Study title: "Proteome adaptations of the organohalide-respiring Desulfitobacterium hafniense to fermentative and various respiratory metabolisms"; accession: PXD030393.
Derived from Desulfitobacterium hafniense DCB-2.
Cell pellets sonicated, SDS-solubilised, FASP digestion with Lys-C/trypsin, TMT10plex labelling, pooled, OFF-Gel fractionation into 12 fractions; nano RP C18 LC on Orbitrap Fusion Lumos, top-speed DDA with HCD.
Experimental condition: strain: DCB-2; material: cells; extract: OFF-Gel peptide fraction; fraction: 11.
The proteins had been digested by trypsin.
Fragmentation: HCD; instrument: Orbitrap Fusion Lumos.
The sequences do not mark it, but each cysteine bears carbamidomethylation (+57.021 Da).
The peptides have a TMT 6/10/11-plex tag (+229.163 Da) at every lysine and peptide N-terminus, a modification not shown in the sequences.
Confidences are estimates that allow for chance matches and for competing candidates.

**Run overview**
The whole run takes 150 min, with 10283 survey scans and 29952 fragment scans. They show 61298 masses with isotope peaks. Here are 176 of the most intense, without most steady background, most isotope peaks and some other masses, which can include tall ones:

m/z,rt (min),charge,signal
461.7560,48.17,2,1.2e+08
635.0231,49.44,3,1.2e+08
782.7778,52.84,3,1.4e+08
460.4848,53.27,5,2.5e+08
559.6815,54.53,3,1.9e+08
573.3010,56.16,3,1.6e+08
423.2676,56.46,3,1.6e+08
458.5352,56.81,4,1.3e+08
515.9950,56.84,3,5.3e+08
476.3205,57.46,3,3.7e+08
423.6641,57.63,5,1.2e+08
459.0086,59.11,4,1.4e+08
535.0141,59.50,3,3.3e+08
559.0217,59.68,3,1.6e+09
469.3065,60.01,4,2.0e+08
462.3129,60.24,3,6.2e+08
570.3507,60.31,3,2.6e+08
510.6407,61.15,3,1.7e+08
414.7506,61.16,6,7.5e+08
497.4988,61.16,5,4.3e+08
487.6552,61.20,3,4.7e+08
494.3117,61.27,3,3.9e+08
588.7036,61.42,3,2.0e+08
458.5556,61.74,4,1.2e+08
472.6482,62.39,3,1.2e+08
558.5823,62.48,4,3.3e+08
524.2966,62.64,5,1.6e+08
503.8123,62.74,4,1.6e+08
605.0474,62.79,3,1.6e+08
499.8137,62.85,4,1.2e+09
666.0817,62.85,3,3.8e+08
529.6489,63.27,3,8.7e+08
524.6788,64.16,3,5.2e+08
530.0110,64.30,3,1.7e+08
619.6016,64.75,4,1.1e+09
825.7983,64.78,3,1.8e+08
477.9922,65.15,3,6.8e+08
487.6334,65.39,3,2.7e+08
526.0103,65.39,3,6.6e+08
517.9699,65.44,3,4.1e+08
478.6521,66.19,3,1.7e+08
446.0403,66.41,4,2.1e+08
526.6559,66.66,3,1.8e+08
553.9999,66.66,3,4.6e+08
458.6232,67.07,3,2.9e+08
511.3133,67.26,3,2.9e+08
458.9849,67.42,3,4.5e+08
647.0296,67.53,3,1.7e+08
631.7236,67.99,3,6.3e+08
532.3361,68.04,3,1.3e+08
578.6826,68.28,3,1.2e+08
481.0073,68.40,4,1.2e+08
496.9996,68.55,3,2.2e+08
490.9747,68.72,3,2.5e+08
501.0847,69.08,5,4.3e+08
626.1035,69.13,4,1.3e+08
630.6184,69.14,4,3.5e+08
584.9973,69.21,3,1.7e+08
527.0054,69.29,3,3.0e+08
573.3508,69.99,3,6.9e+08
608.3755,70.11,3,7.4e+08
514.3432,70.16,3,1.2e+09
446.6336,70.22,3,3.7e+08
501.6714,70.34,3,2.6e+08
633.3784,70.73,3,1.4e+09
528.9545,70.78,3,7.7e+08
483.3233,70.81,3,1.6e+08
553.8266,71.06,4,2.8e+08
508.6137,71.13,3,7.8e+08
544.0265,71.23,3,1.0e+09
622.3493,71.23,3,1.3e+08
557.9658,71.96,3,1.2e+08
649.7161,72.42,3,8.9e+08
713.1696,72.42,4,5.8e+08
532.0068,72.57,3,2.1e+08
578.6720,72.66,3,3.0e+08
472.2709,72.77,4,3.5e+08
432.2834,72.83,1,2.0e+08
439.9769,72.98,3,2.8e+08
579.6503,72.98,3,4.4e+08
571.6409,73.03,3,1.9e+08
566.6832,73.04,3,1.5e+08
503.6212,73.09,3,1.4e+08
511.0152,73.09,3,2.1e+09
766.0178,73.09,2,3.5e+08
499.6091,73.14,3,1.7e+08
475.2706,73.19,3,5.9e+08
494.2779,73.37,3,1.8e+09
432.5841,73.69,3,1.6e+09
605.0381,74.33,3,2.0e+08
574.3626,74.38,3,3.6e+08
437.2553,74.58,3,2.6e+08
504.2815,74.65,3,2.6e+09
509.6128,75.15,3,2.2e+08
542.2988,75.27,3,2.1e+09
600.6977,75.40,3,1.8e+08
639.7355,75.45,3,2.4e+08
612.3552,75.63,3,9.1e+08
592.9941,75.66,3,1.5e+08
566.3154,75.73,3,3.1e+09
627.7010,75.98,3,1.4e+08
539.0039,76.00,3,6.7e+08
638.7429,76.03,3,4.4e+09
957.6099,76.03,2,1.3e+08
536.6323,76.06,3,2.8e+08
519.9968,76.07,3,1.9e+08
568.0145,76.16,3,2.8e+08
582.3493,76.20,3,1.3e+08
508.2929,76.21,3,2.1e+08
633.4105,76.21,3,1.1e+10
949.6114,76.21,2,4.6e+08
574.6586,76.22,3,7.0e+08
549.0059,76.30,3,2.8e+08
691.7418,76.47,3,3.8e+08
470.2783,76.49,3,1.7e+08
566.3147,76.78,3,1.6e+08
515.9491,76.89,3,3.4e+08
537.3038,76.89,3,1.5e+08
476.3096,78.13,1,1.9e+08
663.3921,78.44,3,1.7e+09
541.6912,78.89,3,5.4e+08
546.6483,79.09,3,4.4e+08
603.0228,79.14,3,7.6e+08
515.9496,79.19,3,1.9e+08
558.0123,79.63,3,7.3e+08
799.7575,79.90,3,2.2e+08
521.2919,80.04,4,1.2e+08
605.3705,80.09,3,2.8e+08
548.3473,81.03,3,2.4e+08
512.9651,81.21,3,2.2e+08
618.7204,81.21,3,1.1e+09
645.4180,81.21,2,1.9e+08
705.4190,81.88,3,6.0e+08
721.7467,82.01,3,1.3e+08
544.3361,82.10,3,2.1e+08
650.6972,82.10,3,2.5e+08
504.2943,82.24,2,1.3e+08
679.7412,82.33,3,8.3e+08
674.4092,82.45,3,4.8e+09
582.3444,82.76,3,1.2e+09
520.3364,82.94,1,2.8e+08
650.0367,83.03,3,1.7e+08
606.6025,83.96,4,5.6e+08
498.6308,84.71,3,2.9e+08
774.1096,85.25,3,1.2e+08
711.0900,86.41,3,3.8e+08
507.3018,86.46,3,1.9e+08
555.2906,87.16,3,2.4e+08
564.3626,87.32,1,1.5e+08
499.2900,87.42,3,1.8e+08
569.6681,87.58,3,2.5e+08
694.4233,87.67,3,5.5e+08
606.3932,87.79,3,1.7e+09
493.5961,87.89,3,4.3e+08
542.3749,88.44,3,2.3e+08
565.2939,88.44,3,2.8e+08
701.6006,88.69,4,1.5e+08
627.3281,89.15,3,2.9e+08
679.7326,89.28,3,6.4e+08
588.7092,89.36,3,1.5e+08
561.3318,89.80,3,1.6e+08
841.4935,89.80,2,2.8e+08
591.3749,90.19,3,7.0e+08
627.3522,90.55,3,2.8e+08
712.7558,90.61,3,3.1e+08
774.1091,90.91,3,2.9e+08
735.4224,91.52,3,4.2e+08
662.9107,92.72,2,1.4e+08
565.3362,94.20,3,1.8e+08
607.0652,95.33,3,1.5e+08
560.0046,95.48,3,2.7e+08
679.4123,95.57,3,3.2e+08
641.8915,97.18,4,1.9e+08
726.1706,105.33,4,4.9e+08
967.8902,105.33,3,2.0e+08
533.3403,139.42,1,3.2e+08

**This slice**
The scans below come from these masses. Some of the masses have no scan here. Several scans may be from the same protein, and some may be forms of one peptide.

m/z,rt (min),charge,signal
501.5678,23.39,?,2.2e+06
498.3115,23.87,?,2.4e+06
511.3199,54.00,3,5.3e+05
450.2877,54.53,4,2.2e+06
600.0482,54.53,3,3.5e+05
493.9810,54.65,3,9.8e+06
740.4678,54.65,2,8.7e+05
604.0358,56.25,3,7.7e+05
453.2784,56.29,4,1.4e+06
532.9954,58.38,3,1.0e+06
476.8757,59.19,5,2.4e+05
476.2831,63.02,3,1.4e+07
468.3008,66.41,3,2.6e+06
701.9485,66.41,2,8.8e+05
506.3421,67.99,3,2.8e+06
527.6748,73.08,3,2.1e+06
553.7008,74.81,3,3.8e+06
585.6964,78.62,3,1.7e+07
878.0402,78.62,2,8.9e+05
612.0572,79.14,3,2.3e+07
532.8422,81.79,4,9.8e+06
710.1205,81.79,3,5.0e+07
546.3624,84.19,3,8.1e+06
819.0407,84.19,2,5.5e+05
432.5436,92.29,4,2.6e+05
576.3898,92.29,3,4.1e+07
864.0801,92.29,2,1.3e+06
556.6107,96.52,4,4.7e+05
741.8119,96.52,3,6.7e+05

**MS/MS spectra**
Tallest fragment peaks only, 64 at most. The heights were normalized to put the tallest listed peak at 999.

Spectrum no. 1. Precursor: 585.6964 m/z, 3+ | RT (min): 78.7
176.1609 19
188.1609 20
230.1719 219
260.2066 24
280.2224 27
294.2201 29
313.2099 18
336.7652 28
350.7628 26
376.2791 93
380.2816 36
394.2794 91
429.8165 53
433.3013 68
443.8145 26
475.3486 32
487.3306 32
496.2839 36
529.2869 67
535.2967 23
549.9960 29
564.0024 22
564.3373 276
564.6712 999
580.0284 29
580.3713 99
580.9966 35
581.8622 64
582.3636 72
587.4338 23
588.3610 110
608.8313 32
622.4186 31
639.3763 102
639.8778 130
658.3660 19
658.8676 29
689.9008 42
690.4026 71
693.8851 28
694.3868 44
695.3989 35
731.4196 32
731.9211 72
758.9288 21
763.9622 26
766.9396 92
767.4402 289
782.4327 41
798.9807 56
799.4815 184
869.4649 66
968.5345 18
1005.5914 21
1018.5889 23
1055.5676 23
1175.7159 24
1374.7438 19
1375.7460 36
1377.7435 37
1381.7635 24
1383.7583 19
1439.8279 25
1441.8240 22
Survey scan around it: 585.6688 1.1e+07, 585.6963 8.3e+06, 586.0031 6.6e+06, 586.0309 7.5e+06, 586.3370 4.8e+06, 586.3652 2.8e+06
Peak assignments:
376.28 → y(1) +K
433.30 → y(2) +G
580.37 → y(3) +F
695.40 → y(4) +D
782.43 → y(5) +S
869.46 → y(6) +S
968.53 → y(7) +V
1055.57 → y(8) +S
587.43 → b(1) +K
294.22 → b(1) 2+
350.76 → b(2) 2+ +L
394.28 → b(3) 2+ +S
443.81 → b(4) 2+ +V
487.33 → b(5) 2+ +S
1175.72 → b(7) +SD
588.36 → b(7) 2+
690.40 → b(9) 2+ +FG
230.17 → cleaved tag
Shortlist: {"KLSVSSDFGK": "99%"}
Source protein: CDP-diacylglycerol--serine O-phosphatidyltransferase (Dhaf_3028, B8FZZ0)

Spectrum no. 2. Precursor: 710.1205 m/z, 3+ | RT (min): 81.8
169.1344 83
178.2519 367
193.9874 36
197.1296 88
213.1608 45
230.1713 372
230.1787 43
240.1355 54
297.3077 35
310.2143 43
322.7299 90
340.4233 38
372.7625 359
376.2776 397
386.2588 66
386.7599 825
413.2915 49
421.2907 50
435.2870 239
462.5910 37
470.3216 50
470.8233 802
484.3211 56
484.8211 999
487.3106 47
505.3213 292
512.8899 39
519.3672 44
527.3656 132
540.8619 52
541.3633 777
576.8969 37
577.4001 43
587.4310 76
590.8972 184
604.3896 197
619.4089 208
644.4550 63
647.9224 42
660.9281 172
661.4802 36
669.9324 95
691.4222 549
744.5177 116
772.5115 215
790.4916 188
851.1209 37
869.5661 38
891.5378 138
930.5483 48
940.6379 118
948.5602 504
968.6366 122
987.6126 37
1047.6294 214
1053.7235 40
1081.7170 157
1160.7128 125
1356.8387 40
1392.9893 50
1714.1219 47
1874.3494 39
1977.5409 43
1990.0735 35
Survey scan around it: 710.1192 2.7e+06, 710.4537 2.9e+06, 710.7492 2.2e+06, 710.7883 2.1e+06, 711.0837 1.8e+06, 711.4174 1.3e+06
Peak assignments:
376.28 → y(1) +K
505.32 → y(2) +E
604.39 → y(3) +V
691.42 → y(4) +S
790.49 → y(5) +V
891.54 → y(6) +T
948.56 → y(7) +G
1047.63 → y(8) +V
1160.71 → y(9) +L
1356.84 → y(11) +PV
587.43 → b(1) +K
644.46 → b(2) +G
322.73 → b(2) 2+
772.51 → b(3) +Q
386.76 → b(3) 2+
869.57 → b(4) +P
435.29 → b(4) 2+
968.64 → b(5) +V
484.82 → b(5) 2+
1081.72 → b(6) +L
541.36 → b(6) 2+
590.90 → b(7) 2+ +V
619.41 → b(8) 2+ +G
669.93 → b(9) 2+ +T
487.31 → y(2)-H2O
930.55 → y(7)-H2O
660.93 → b(9)-H2O 2+
744.52 → a(3)
940.64 → a(5)
1053.72 → a(6)
169.13 → internal-PV-CO
197.13 → internal-PV
213.16 → internal-VL
310.21 → internal-PVL
230.17 → cleaved tag
Shortlist: {"KGQPVLVGTVSVEK": "99%"}
Source protein: Protein translocase subunit SecA (secA, Q24MT3)

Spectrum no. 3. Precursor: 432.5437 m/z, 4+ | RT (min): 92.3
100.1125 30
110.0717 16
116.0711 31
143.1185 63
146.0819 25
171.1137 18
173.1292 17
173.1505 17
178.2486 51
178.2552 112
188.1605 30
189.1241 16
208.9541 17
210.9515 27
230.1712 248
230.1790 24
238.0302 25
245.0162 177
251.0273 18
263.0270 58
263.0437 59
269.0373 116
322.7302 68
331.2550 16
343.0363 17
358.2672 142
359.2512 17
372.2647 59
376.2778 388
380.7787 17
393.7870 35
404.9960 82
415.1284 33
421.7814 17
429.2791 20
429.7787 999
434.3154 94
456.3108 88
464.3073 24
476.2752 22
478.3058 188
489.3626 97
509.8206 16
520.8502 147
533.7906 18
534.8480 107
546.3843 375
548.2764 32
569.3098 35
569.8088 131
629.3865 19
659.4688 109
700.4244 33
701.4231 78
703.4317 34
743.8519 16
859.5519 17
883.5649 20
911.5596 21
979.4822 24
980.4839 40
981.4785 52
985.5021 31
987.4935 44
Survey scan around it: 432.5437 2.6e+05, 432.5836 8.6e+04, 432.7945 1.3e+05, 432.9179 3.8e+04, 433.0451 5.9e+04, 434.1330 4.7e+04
Peak assignments:
376.28 → y(1) +K
489.36 → y(2) +L
546.38 → y(3) +G
659.47 → y(4) +L
322.73 → b(2) 2+ +GK
372.26 → b(3) 2+ +V
429.78 → b(4) 2+ +D
478.31 → b(5) 2+ +P
534.85 → b(6) 2+ +L
358.27 → y(1)-H2O
359.25 → y(1)-NH3
143.12 → internal-LG-CO
171.11 → internal-LG
230.17 → cleaved tag
Shortlist: {"GKVDPLLGLK": "99%"}
Source protein: DNA-directed RNA polymerase subunit beta' (rpoC, Q250N9)

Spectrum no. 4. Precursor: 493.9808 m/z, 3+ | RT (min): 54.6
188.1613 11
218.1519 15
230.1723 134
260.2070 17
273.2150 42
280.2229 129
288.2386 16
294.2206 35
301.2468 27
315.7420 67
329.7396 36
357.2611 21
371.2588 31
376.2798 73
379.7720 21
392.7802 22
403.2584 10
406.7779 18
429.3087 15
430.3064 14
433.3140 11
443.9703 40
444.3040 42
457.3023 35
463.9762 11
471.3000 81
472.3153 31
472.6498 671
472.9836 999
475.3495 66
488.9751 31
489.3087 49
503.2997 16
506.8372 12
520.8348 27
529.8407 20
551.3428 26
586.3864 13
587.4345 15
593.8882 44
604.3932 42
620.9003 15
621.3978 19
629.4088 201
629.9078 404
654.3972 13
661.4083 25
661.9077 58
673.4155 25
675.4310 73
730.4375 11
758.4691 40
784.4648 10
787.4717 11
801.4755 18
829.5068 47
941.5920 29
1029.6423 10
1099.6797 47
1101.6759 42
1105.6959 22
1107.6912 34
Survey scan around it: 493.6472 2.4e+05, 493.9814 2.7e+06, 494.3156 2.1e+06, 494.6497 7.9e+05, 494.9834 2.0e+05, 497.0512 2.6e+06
Peak assignments:
376.28 → y(1) +K
475.35 → y(2) +V
604.39 → y(3) +E
675.43 → y(4) +A
587.43 → b(1) +K
294.22 → b(1) 2+
329.74 → b(2) 2+ +A
403.26 → b(3) 2+ +M[Oxidation]
503.30 → b(5) 2+ +AE
586.39 → y(3)-H2O
758.47 → y(5)-CH4SO
829.51 → y(6)-CH4SO
941.59 → b(5)-CH4SO
472.65 → prec-CH4SO 3+
230.17 → cleaved tag
472.98 → prec-CH4SO 3+ 13C
Shortlist: {"KAM[Oxidation]AEVK": "90%"}
Source protein: Protein-arginine kinase (mcsB, B8G1T2)

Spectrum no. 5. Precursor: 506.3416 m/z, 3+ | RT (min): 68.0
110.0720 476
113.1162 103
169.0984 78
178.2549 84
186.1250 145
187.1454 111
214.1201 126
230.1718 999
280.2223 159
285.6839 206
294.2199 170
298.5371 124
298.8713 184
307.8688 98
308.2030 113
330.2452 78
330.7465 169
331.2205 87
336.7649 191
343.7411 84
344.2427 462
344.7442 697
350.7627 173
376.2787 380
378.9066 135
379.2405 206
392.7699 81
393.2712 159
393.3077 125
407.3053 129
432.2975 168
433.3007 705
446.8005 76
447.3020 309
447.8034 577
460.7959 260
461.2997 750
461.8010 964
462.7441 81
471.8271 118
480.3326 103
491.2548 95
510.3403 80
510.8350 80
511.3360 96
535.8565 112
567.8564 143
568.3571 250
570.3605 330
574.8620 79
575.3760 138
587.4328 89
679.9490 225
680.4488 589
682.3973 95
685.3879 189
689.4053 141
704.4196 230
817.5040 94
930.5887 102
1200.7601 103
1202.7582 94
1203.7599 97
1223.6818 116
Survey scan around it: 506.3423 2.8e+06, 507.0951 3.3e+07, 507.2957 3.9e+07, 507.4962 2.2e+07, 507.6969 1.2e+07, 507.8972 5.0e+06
Peak assignments:
376.28 → y(1) +K
575.38 → y(3) +QA
704.42 → y(4) +E
817.50 → y(5) +I
930.59 → y(6) +L
587.43 → b(1) +K
294.22 → b(1) 2+
350.76 → b(2) 2+ +L
407.31 → b(3) 2+ +I
471.83 → b(4) 2+ +E
535.86 → b(5) 2+ +Q
230.17 → cleaved tag
Shortlist: {"KLIEQAK": "90%"}
Source protein: Stage 0 sporulation protein A homolog (Dhaf_0995, B8FYG8)

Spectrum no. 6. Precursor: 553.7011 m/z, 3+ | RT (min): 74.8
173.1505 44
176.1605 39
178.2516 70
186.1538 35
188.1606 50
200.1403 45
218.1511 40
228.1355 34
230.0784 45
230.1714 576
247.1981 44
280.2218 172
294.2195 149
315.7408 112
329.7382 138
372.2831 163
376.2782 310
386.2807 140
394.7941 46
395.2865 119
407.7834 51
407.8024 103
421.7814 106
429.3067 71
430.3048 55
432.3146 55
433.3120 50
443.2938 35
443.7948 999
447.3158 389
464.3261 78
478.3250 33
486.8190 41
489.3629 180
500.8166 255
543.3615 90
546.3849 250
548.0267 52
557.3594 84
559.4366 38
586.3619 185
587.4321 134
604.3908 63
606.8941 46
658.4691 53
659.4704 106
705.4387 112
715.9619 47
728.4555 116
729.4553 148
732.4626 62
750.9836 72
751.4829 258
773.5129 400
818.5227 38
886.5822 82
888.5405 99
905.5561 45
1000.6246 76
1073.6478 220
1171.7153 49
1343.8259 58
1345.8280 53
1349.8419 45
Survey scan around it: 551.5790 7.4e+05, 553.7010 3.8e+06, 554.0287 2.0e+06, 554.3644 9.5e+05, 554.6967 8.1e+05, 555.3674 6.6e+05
Peak assignments:
376.28 → y(1) +K
447.32 → y(2) +A
546.38 → y(3) +V
659.47 → y(4) +I
773.51 → y(5) +N
888.54 → y(6) +N[Deamidated]
587.43 → b(1) +K
294.22 → b(1) 2+
658.47 → b(2) +A
329.74 → b(2) 2+
386.28 → b(3) 2+ +L
886.58 → b(4) +N[Deamidated]
443.79 → b(4) 2+
1000.62 → b(5) +N
500.82 → b(5) 2+
557.36 → b(6) 2+ +I
606.89 → b(7) 2+ +V
429.31 → y(2)-H2O
559.44 → a(1)
548.03 → prec-NH3 3+
200.14 → internal-NI-CO
228.14 → internal-NI
230.08 → internal-N[Deamidated]N
230.17 → cleaved tag
Shortlist: {"KALN[Deamidated]NIVAK": "99%"}
Source protein: DNA-directed RNA polymerase subunit beta' (rpoC, Q250N9)

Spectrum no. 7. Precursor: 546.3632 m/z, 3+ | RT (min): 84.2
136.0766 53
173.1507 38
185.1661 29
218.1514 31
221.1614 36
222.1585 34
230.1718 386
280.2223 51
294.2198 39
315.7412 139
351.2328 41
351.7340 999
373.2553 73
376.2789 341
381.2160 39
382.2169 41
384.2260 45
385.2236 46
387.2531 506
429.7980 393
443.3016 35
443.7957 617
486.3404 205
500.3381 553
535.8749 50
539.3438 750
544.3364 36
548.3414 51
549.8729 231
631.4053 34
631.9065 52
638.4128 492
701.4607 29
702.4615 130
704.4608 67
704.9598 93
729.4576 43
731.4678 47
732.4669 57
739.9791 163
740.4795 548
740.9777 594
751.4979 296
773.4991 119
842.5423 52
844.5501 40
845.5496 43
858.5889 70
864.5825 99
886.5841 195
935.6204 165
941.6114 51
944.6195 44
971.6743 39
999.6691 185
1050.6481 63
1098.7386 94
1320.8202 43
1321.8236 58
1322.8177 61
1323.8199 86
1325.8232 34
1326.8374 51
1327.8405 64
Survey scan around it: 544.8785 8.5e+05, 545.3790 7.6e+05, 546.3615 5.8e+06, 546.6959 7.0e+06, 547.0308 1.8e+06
Peak assignments:
376.28 → y(1) +K
539.34 → y(2) +Y
638.41 → y(3) +V
751.50 → y(4) +L
864.58 → y(5) +L
935.62 → y(6) +A
1050.65 → y(7) +D
294.22 → b(1) 2+ +K
702.46 → b(2) +D
351.73 → b(2) 2+
773.50 → b(3) +A
387.25 → b(3) 2+
886.58 → b(4) +L
443.80 → b(4) 2+
999.67 → b(5) +L
500.34 → b(5) 2+
1098.74 → b(6) +V
549.87 → b(6) 2+
631.41 → b(7) 2+ +Y
858.59 → a(4)
971.67 → a(5)
136.08 → imm(Y)
230.17 → cleaved tag
631.91 → b(7) 2+ 13C
Shortlist: {"KDALLVYK": "99%"}
Source protein: Propeptide PepSY amd peptidase M4 (Dhaf_1316, B8G254)

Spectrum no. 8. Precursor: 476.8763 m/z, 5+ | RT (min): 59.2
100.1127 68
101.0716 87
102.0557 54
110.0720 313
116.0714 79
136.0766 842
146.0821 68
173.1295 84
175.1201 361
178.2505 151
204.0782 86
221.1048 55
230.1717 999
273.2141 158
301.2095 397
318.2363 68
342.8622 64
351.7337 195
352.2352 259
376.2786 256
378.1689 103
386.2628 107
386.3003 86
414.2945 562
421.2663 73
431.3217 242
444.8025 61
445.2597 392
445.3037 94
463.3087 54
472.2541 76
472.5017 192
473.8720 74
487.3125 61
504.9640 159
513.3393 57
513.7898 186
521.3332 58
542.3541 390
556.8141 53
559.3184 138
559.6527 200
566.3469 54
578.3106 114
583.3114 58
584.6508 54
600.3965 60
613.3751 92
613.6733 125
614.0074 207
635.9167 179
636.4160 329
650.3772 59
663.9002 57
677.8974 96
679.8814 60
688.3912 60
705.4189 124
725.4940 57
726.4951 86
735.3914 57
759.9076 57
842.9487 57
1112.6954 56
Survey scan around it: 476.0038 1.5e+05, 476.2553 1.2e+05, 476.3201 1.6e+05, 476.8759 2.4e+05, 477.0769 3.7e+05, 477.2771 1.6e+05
Peak assignments:
175.12 → y(1) +R
445.26 → y(6) 2+
513.79 → y(7) 2+ +H
342.86 → y(7) 3+
578.31 → y(8) 2+ +E
504.96 → y(9) 3+ +K
559.32 → y(10) 3+ +Y
613.67 → y(11) 3+ +Y
301.21 → b(1) +A
414.29 → b(2) +I
542.35 → b(3) +Q
705.42 → b(4) +Y
613.38 → b(6) 2+ +YK
677.90 → b(7) 2+ +E
688.39 → b(4)-NH3
273.21 → a(1)
386.30 → a(2)
487.31 → internal-KE
521.33 → internal-YK
650.38 → internal-YKE
101.07 → imm(Q)
102.06 → imm(E)
110.07 → imm(H)
136.08 → imm(Y)
230.17 → cleaved tag
559.65 → y(10) 3+ 13C
614.01 → y(11) 3+ 13C
Shortlist: {"AIQYYKEHGNKGER": "98%"}
Source protein: Nitrite and sulphite reductase 4Fe-4S region (Dhaf_0868, B8FX45)

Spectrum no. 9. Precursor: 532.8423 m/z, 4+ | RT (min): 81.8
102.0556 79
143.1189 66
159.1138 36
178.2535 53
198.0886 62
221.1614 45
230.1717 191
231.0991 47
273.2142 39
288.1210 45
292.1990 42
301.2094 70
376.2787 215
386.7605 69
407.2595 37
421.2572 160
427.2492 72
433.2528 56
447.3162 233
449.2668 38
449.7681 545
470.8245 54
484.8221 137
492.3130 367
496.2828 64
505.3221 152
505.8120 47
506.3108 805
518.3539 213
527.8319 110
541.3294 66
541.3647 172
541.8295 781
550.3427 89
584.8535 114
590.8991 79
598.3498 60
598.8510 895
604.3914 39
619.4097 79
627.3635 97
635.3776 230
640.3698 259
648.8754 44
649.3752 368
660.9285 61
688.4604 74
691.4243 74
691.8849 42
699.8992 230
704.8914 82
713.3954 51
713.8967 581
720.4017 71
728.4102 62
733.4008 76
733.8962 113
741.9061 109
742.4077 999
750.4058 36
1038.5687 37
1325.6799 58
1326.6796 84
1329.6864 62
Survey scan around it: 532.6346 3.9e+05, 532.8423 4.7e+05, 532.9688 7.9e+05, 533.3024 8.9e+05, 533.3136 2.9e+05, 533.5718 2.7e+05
Same neutral mass as scan 2, in a different charge state and at about the same time. The peaks in common include that scan's b(5) 2+, b(6) 2+, b(7) 2+, b(8) 2+, y(1), y(2), y(3) and y(4).
Peak assignments:
376.28 → y(1) +K
505.32 → y(2) +E
604.39 → y(3) +V
691.42 → y(4) +S
386.76 → b(3) 2+ +KGQ
484.82 → b(5) 2+ +PV
541.36 → b(6) 2+ +L
590.90 → b(7) 2+ +V
619.41 → b(8) 2+ +G
660.93 → b(9)-H2O 2+
102.06 → imm(E)
230.17 → cleaved tag
Shortlist: {"KGQPVLVGTVSVEK": "90%"}
Source protein: Protein translocase subunit SecA (secA, Q24MT3)

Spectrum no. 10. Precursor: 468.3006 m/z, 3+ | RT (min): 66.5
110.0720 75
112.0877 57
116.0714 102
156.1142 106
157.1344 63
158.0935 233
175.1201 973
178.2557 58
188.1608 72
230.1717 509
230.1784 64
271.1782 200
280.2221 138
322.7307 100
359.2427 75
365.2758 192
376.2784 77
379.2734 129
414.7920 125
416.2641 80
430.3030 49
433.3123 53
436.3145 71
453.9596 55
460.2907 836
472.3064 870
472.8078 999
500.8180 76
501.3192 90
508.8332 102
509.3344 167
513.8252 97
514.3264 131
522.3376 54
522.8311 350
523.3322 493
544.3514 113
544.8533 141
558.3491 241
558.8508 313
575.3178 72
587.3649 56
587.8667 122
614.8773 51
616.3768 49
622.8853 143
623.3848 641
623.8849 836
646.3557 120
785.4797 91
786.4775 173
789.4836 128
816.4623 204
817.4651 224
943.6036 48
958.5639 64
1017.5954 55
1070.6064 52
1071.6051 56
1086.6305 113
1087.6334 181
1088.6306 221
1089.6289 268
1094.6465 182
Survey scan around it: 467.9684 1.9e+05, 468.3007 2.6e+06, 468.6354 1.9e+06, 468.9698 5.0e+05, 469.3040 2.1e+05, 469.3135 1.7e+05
Peak assignments:
175.12 → y(1) +R
359.24 → y(3) +AL
460.29 → y(4) +T
575.32 → y(5) +D
646.36 → y(6) +A
816.46 → y(8) +GL
322.73 → b(2) 2+ +KG
379.27 → b(3) 2+ +L
414.79 → b(4) 2+ +A
943.60 → b(5) +D
472.31 → b(5) 2+
522.83 → b(6) 2+ +T
558.35 → b(7) 2+ +A
158.09 → y(1)-NH3
271.18 → y(2)-NH3
513.83 → b(6)-H2O 2+
112.09 → imm(R-NH3)
230.17 → cleaved tag
472.81 → b(5) 2+ 13C
558.85 → b(7) 2+ 13C
Shortlist: {"KGLADTALR": "99%"}
Source protein: DNA-directed RNA polymerase subunit beta' (rpoC, Q250N9)

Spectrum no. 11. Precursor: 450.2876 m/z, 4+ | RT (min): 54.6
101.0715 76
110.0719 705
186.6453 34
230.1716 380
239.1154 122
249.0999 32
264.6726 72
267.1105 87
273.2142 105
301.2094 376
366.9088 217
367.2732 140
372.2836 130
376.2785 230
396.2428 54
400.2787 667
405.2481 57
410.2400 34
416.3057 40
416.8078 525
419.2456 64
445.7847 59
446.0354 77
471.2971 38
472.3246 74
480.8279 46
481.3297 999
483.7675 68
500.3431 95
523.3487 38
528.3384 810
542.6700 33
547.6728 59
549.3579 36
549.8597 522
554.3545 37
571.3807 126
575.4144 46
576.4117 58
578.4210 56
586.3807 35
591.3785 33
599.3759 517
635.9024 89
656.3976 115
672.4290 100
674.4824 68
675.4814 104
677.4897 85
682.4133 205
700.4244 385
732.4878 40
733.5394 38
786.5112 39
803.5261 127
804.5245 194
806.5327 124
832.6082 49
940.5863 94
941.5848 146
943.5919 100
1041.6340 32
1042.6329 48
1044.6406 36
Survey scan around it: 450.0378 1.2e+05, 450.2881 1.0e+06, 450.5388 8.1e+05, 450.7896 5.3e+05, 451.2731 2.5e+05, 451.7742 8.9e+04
Peak assignments:
376.28 → y(1) +K
733.54 → y(2) +K
367.27 → y(2) 2+
832.61 → y(3) +V
416.81 → y(3) 2+
481.33 → y(4) 2+ +E
549.86 → y(5) 2+ +H
366.91 → y(5) 3+
635.90 → y(7) 2+ +AT
301.21 → b(1) +A
400.28 → b(2) +V
528.34 → b(3) +Q
599.38 → b(4) +A
700.42 → b(5) +T
419.25 → b(6) 2+ +H
483.77 → b(7) 2+ +E
472.32 → y(4)-H2O 2+
591.38 → y(6)-H2O 2+
682.41 → b(5)-H2O
410.24 → b(6)-H2O 2+
273.21 → a(1)
372.28 → a(2)
500.34 → a(3)
571.38 → a(4)
672.43 → a(5)
445.78 → prec-H2O 4+
446.04 → prec-NH3 4+
239.12 → internal-TH
249.10 → internal-HE-H2O
267.11 → internal-HE
586.38 → internal-EVK
101.07 → imm(Q)
110.07 → imm(H)
230.17 → cleaved tag
Shortlist: {"AVQATHEVKK": "99%"}
Source protein: Orotidine 5'-phosphate decarboxylase (pyrF, B8FT07)

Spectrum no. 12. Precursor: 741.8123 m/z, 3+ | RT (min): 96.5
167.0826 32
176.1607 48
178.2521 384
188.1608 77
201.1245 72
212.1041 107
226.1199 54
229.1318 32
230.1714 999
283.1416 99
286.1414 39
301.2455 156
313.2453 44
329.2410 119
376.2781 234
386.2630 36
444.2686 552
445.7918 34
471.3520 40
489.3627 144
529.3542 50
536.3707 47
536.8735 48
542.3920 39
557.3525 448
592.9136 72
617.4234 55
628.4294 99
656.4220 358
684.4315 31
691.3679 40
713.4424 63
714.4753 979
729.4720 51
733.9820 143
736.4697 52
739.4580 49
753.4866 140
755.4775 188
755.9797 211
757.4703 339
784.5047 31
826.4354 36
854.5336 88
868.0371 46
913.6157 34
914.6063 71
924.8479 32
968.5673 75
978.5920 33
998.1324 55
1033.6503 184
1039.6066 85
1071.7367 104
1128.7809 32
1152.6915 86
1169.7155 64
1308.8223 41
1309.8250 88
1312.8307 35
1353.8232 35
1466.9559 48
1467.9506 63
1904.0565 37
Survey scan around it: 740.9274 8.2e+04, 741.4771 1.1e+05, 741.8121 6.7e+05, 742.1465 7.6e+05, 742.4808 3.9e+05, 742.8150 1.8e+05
Peak assignments:
376.28 → y(1) +K
489.36 → y(2) +I
617.42 → y(3) +Q
714.48 → y(4) +P
1071.74 → y(5) +K
536.37 → y(5) 2+
592.91 → y(6) 2+ +L
628.43 → y(7) 2+ +A
1466.96 → y(9) +PN
733.98 → y(9) 2+
784.50 → y(10) 2+ +T
329.24 → b(1) +V
444.27 → b(2) +D
557.35 → b(3) +L
656.42 → b(4) +V
757.47 → b(5) +T
968.57 → b(7) +PN
1039.61 → b(8) +A
1152.69 → b(9) +L
755.48 → b(10) 2+ +K
868.04 → b(12) 2+ +PQ
471.35 → y(2)-H2O
739.46 → b(5)-H2O
301.25 → a(1)
529.35 → a(3)
729.47 → a(5)
201.12 → internal-VT
212.10 → internal-PN
226.12 → internal-PQ
283.14 → internal-PNA
542.39 → internal-ALK
753.49 → internal-PNALK
230.17 → cleaved tag
536.87 → y(5) 2+ 13C
755.98 → b(10) 2+ 13C
1467.95 → y(9) 13C
Shortlist: {"VDLVTPNALKPQIK": "99%"}
Source protein: DNA polymerase beta domain protein region (Dhaf_1803, B8FQF8)

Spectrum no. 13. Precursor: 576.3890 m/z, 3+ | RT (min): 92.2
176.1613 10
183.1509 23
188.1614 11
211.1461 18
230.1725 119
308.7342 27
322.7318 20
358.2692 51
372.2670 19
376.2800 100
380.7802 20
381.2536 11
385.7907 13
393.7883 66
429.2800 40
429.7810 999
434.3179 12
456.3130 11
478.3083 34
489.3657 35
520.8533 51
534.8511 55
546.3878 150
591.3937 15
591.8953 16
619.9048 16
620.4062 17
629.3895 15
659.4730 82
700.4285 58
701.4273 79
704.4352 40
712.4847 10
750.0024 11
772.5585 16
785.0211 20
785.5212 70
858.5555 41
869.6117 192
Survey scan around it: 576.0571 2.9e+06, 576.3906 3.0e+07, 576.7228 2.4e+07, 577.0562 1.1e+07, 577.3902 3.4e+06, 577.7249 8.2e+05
The same neutral mass as scan 3, at another charge and at about the same time. Recurring here: scan 3's b(3) 2+, b(4) 2+, b(5) 2+, b(6) 2+, y(1), y(2), y(3) and y(4).
Peak assignments:
376.28 → y(1) +K
489.37 → y(2) +L
546.39 → y(3) +G
659.47 → y(4) +L
772.56 → y(5) +L
869.61 → y(6) +P
322.73 → b(2) 2+ +GK
372.27 → b(3) 2+ +V
858.56 → b(4) +D
429.78 → b(4) 2+
478.31 → b(5) 2+ +P
534.85 → b(6) 2+ +L
591.39 → b(7) 2+ +L
619.90 → b(8) 2+ +G
358.27 → y(1)-H2O
183.15 → internal-PL-CO
211.15 → internal-PL
381.25 → internal-PLLG
230.17 → cleaved tag
591.90 → b(7) 2+ 13C
620.41 → b(8) 2+ 13C
Shortlist: {"GKVDPLLGLK": "99%"}
Source protein: DNA-directed RNA polymerase subunit beta' (rpoC, Q250N9)

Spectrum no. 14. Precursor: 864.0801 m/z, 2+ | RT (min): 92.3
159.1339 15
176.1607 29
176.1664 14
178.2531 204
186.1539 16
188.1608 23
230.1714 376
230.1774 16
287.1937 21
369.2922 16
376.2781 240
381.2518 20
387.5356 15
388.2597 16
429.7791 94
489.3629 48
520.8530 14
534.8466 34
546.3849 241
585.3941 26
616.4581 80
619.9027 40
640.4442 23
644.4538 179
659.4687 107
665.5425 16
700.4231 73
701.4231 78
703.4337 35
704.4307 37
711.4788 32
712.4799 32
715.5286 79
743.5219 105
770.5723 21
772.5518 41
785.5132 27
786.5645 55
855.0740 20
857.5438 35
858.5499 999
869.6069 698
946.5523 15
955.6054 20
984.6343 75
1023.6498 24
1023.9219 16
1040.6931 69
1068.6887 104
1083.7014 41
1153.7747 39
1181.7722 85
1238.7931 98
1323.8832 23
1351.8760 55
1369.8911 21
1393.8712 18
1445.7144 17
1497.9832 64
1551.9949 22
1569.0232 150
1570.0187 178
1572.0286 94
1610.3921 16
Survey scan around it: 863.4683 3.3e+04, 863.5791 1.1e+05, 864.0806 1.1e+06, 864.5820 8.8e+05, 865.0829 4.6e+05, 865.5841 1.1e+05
The same neutral mass as scan 3, in a different charge state and at about the same time. Shared peaks include scan 3's b(6) 2+, y(1), y(2), y(3) and y(4).
Peak assignments:
376.28 → y(1) +K
489.36 → y(2) +L
546.38 → y(3) +G
659.47 → y(4) +L
772.55 → y(5) +L
869.61 → y(6) +P
984.63 → y(7) +D
1083.70 → y(8) +V
287.19 → b(1) +G
644.45 → b(2) +K
743.52 → b(3) +V
858.55 → b(4) +D
955.61 → b(5) +P
1068.69 → b(6) +L
534.85 → b(6) 2+
1181.77 → b(7) +L
1238.79 → b(8) +G
619.90 → b(8) 2+
1351.88 → b(9) +L
616.46 → a(2)
715.53 → a(3)
1040.69 → a(6)
1153.77 → a(7)
1323.88 → a(9)
855.07 → prec-H2O 2+
381.25 → internal-PLLG
230.17 → cleaved tag
Shortlist: {"GKVDPLLGLK": "99%"}
Source protein: DNA-directed RNA polymerase subunit beta' (rpoC, Q250N9)

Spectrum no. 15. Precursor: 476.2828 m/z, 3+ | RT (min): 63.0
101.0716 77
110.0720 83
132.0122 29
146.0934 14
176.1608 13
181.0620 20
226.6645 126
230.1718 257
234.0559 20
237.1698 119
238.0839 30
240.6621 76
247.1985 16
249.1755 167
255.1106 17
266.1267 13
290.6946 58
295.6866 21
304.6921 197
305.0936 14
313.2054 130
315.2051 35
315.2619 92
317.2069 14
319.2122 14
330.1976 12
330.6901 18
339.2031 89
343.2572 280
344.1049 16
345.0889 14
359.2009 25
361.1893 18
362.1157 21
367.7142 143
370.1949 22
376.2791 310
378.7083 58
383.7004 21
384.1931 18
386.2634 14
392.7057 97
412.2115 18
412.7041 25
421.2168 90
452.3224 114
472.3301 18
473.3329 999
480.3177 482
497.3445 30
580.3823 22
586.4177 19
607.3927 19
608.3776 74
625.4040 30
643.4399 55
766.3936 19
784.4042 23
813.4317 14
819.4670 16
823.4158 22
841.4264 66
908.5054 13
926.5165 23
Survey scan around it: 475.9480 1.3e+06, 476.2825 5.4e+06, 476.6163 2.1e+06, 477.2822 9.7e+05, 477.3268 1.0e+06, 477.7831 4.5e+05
Peak assignments: none
Shortlist: unknown

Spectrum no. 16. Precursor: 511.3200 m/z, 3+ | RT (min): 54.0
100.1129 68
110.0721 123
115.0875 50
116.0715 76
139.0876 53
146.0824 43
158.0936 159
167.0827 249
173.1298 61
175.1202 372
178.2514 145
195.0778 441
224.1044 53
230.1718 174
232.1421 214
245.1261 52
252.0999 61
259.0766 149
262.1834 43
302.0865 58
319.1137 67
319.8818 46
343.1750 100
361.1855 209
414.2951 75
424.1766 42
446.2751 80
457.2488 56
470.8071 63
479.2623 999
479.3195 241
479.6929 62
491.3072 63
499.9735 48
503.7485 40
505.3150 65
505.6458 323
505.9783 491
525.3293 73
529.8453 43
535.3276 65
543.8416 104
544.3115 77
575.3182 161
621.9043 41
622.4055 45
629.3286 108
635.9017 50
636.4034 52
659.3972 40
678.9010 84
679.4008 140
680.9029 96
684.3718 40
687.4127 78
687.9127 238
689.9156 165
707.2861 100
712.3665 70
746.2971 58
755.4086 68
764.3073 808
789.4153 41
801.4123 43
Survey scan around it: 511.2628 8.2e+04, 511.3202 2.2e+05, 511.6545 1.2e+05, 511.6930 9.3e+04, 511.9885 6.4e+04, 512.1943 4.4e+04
Peak assignments:
175.12 → y(1) +R
446.28 → y(4) +LAS
575.32 → y(5) +E
789.42 → y(7) +VD
479.32 → b(4) 2+
543.84 → b(5) 2+ +E
635.90 → b(7) 2+ +LA
158.09 → y(1)-NH3
245.13 → y(2)-NH3
470.81 → b(4)-NH3 2+
535.33 → b(5)-NH3 2+
505.32 → prec-H2O 3+
505.65 → prec-NH3 3+
230.17 → cleaved tag
505.98 → prec-NH3 3+ 13C
636.40 → b(7) 2+ 13C
Shortlist: {"KRVDELASR": "98%"}
Source protein: NADH-quinone oxidoreductase subunit C (nuoC, B8FRK5)

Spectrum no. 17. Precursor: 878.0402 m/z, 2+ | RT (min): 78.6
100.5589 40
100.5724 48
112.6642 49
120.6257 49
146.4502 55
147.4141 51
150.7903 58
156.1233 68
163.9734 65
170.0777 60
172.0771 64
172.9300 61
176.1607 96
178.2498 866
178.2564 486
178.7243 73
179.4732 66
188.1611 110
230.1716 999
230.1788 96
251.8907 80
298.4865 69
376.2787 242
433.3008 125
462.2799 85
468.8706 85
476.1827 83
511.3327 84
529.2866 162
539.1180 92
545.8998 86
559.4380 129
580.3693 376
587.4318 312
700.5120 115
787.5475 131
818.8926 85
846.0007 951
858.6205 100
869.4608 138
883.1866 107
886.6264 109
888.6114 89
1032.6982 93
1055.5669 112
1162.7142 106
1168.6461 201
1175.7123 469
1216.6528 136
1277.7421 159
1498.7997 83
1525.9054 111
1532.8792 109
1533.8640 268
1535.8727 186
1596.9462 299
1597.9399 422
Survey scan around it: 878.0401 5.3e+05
Same neutral mass as scan 1, at another charge and at about the same time. Shared peaks include that scan's b(1), b(7), y(1), y(2), y(3), y(6) and y(8).
Peak assignments:
376.28 → y(1) +K
433.30 → y(2) +G
580.37 → y(3) +F
869.46 → y(6) +SSD
1055.57 → y(8) +SV
1168.65 → y(9) +L
587.43 → b(1) +K
700.51 → b(2) +L
787.55 → b(3) +S
886.63 → b(4) +V
1175.71 → b(7) +SSD
559.44 → a(1)
858.62 → a(4)
230.17 → cleaved tag
Shortlist: {"KLSVSSDFGK": "99%"}
Source protein: CDP-diacylglycerol--serine O-phosphatidyltransferase (Dhaf_3028, B8FZZ0)

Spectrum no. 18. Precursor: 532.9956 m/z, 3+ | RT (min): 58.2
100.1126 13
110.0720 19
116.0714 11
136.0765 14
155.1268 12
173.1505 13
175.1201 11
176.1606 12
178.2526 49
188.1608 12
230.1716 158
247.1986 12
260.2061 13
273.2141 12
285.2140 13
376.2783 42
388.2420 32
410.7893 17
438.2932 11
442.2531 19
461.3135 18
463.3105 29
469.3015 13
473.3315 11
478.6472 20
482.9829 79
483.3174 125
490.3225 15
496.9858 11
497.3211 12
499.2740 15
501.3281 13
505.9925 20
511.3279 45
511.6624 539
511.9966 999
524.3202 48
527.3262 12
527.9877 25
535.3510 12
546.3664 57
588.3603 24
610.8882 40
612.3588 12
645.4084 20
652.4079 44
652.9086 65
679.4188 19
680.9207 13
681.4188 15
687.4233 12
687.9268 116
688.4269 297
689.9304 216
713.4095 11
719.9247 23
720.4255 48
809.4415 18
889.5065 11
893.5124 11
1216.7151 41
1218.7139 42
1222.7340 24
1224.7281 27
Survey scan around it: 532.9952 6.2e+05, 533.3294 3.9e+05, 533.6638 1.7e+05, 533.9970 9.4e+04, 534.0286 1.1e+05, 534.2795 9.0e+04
Peak assignments:
376.28 → y(1) +K
463.31 → y(2) +S
410.79 → y(3) 2+ +K
461.31 → y(4) 2+ +T
546.37 → y(6) 2+ +GI
610.89 → y(7) 2+ +E
442.25 → b(2)-CH4SO
499.27 → b(3)-CH4SO
612.36 → b(4)-CH4SO
713.41 → b(5)-CH4SO
511.66 → prec-CH4SO 3+
230.17 → cleaved tag
512.00 → prec-CH4SO 3+ 13C
Shortlist: {"M[Oxidation]EGITKSK": "90%"}
Source protein: Bifunctional protein PyrR (pyrR, B8FT14)

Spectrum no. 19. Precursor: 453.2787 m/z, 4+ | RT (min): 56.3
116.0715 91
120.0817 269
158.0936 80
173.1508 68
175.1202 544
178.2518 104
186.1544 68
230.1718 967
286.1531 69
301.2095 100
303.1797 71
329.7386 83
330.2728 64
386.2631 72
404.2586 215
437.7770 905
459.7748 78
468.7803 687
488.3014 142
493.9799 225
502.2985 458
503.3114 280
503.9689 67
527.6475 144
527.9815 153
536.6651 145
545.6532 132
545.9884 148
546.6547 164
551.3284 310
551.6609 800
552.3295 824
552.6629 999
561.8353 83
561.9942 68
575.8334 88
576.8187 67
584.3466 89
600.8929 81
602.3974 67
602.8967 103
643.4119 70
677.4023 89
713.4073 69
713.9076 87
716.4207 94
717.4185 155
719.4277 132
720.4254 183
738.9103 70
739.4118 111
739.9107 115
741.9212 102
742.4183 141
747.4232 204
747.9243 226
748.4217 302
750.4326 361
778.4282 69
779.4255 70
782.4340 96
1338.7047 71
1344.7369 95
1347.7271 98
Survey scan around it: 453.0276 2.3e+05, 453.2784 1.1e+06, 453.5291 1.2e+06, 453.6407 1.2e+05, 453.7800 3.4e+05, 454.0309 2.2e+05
Peak assignments:
175.12 → y(1) +R
303.18 → y(2) +Q
404.26 → y(4) 2+ +FK
468.78 → y(5) 2+ +E
576.82 → y(7) 2+ +TD
503.97 → y(8) 3+ +K
301.21 → b(1) +A
329.74 → b(2) 2+ +K
437.78 → b(4) 2+ +TD
502.30 → b(5) 2+ +E
575.83 → b(6) 2+ +F
503.31 → b(7) 3+ +K
158.09 → y(1)-NH3
286.15 → y(2)-NH3
643.41 → y(3)-NH3
459.77 → y(5)-H2O 2+
120.08 → imm(F)
230.17 → cleaved tag
Shortlist: {"AKTDEFKQR": "99%"}
Source protein: Protein translocase subunit SecA (secA, Q24MT3)

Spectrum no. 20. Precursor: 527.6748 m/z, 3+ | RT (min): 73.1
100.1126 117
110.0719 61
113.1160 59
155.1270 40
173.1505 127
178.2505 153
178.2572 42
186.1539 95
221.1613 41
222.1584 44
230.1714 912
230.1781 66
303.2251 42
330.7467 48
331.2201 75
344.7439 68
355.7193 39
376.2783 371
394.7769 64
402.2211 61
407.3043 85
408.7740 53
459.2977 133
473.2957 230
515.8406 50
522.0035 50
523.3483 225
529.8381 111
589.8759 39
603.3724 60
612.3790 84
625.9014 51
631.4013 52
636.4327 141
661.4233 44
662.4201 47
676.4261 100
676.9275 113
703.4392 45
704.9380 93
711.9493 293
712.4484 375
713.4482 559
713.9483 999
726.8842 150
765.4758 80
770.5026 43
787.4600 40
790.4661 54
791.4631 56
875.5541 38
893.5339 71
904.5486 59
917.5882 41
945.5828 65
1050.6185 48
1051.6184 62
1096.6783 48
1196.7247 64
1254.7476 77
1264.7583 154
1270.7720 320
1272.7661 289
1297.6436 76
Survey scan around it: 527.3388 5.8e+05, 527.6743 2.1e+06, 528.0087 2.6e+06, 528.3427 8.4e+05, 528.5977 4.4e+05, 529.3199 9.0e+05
Peak assignments:
376.28 → y(1) +K
523.35 → y(2) +F
636.43 → y(3) +L
765.48 → y(4) +E
893.53 → y(5) +Q
625.90 → y(6) 2+ +K
331.22 → b(1) +T
344.74 → b(2) 2+ +K
408.77 → b(3) 2+ +Q
945.58 → b(4) +E
473.30 → b(4) 2+
529.84 → b(5) 2+ +L
603.37 → b(6) 2+ +F
303.23 → a(1)
917.59 → a(4)
522.00 → prec-NH3 3+
230.17 → cleaved tag
Shortlist: {"TKQELFK": "99%"}
Source protein: ATPase (Dhaf_2757, B8FWH0)

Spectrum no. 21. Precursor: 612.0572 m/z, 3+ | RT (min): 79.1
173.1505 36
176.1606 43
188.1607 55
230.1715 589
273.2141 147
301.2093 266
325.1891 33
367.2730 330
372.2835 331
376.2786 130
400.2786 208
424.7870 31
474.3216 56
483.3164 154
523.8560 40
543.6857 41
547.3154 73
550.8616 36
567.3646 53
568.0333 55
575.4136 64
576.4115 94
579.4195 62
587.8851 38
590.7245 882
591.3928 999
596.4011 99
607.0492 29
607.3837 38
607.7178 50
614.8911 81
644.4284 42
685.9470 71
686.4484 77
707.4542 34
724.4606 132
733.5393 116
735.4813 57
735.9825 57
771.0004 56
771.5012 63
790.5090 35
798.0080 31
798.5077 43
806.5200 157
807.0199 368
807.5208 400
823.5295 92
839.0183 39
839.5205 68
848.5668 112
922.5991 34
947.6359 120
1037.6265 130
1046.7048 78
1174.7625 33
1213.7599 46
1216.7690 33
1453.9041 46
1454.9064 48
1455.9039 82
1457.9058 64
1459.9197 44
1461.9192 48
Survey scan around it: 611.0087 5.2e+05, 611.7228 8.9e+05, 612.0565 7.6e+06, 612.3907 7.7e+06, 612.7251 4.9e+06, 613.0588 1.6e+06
Peak assignments:
376.28 → y(1) +K
733.54 → y(2) +K
367.27 → y(2) 2+
848.57 → y(3) +D
424.79 → y(3) 2+
947.64 → y(4) +V
474.32 → y(4) 2+
1046.70 → y(5) +V
523.86 → y(5) 2+
1174.76 → y(6) +Q
587.89 → y(6) 2+
644.43 → y(7) 2+ +L
301.21 → b(1) +A
400.28 → b(2) +V
547.32 → b(3) +M[Oxidation]
483.32 → b(3)-CH4SO
596.40 → b(4)-CH4SO
724.46 → b(5)-CH4SO
823.53 → b(6)-CH4SO
922.60 → b(7)-CH4SO
1037.63 → b(8)-CH4SO
273.21 → a(1)
372.28 → a(2)
590.72 → prec-CH4SO 3+
230.17 → cleaved tag
Shortlist: {"AVM[Oxidation]LQVVDKK": "99%"}
Source protein: Protein translocase subunit SecA (secA, Q24MT3)

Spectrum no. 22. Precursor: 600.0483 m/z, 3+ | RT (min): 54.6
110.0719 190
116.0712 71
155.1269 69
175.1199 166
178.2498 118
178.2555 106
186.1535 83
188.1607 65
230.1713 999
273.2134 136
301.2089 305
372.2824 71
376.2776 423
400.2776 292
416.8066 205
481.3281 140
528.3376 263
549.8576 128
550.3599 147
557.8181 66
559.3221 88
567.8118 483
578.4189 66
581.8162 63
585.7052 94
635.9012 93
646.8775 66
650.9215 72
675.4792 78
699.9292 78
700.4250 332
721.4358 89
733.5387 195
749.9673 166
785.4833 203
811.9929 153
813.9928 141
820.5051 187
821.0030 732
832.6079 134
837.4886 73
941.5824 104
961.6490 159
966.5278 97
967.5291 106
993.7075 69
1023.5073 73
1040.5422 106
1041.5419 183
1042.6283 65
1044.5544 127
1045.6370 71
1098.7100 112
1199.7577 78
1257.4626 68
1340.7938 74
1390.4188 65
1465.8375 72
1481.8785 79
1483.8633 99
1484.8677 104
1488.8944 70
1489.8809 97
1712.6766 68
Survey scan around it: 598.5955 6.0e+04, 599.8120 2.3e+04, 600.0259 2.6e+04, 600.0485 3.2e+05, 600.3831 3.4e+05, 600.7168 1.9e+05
The same neutral mass as scan 11, at another charge and at about the same time. Shared peaks include that scan's b(5), y(1), y(2), y(3), y(3) 2+, y(4) 2+, y(5) 2+ and y(7) 2+.
Peak assignments:
376.28 → y(1) +K
733.54 → y(2) +K
832.61 → y(3) +V
416.81 → y(3) 2+
961.65 → y(4) +E
481.33 → y(4) 2+
1098.71 → y(5) +H
549.86 → y(5) 2+
1199.76 → y(6) +T
635.90 → y(7) 2+ +A
699.93 → y(8) 2+ +Q
301.21 → b(1) +A
400.28 → b(2) +V
528.34 → b(3) +Q
700.43 → b(5) +AT
837.49 → b(6) +H
966.53 → b(7) +E
273.21 → a(1)
372.28 → a(2)
110.07 → imm(H)
230.17 → cleaved tag
550.36 → y(5) 2+ 13C
967.53 → b(7) 13C
Shortlist: {"AVQATHEVKK": "99%"}
Source protein: Orotidine 5'-phosphate decarboxylase (pyrF, B8FT07)

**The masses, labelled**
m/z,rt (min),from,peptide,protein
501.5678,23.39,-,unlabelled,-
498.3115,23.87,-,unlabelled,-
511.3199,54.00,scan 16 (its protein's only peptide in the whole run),KRVDELASR,nuoC (rests on one peptide)
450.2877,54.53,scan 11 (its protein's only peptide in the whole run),AVQATHEVKK,pyrF (rests on one peptide)
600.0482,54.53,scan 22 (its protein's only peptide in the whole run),AVQATHEVKK,pyrF (rests on one peptide)
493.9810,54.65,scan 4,KAM[Oxidation]AEVK,mcsB
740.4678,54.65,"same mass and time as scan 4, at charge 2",KAM[Oxidation]AEVK,mcsB
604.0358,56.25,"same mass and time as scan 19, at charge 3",AKTDEFKQR,secA
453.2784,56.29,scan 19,AKTDEFKQR,secA
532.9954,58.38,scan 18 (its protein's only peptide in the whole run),M[Oxidation]EGITKSK,pyrR (rests on one peptide)
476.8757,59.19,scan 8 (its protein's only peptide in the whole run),AIQYYKEHGNKGER,Nitrite and sulphite reductase 4Fe-4S region (B8FX45) (rests on one peptide)
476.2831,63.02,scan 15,unlabelled,-
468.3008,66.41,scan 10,KGLADTALR,rpoC
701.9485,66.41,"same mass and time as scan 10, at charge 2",KGLADTALR,rpoC
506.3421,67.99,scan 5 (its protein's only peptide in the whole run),KLIEQAK,Stage 0 sporulation protein A homolog (B8FYG8) (rests on one peptide)
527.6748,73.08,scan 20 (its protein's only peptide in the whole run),TKQELFK,ATPase (B8FWH0) (rests on one peptide)
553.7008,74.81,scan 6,KALN[Deamidated]NIVAK,rpoC
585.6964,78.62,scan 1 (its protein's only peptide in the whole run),KLSVSSDFGK,CDP-diacylglycerol--serine O-phosphatidyltransferase (B8FZZ0) (rests on one peptide)
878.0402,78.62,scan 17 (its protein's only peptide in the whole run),KLSVSSDFGK,CDP-diacylglycerol--serine O-phosphatidyltransferase (B8FZZ0) (rests on one peptide)
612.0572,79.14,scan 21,AVM[Oxidation]LQVVDKK,secA
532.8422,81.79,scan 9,KGQPVLVGTVSVEK,secA
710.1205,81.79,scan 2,KGQPVLVGTVSVEK,secA
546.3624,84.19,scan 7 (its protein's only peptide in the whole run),KDALLVYK,Propeptide PepSY amd peptidase M4 (B8G254) (rests on one peptide)
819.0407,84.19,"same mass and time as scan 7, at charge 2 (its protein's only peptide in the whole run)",KDALLVYK,Propeptide PepSY amd peptidase M4 (B8G254) (rests on one peptide)
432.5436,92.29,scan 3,GKVDPLLGLK,rpoC
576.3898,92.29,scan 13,GKVDPLLGLK,rpoC
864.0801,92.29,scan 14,GKVDPLLGLK,rpoC
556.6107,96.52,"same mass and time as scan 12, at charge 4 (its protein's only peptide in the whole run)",VDLVTPNALKPQIK,DNA polymerase beta domain protein region (B8FQF8) (rests on one peptide)
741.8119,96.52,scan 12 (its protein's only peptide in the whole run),VDLVTPNALKPQIK,DNA polymerase beta domain protein region (B8FQF8) (rests on one peptide)

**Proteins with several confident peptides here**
- Scans 2, 9, 19 and 21: 3 peptides of Protein translocase subunit SecA (secA, Q24MT3). These scans cover residues 42-50, 427-440 and 713-722 of its 834 residues.
- Scans 3, 6, 10, 13 and 14: 3 peptides of DNA-directed RNA polymerase subunit beta' (rpoC, Q250N9). These scans cover residues 580-588, 747-755 and 1113-1122 of its 1161 residues.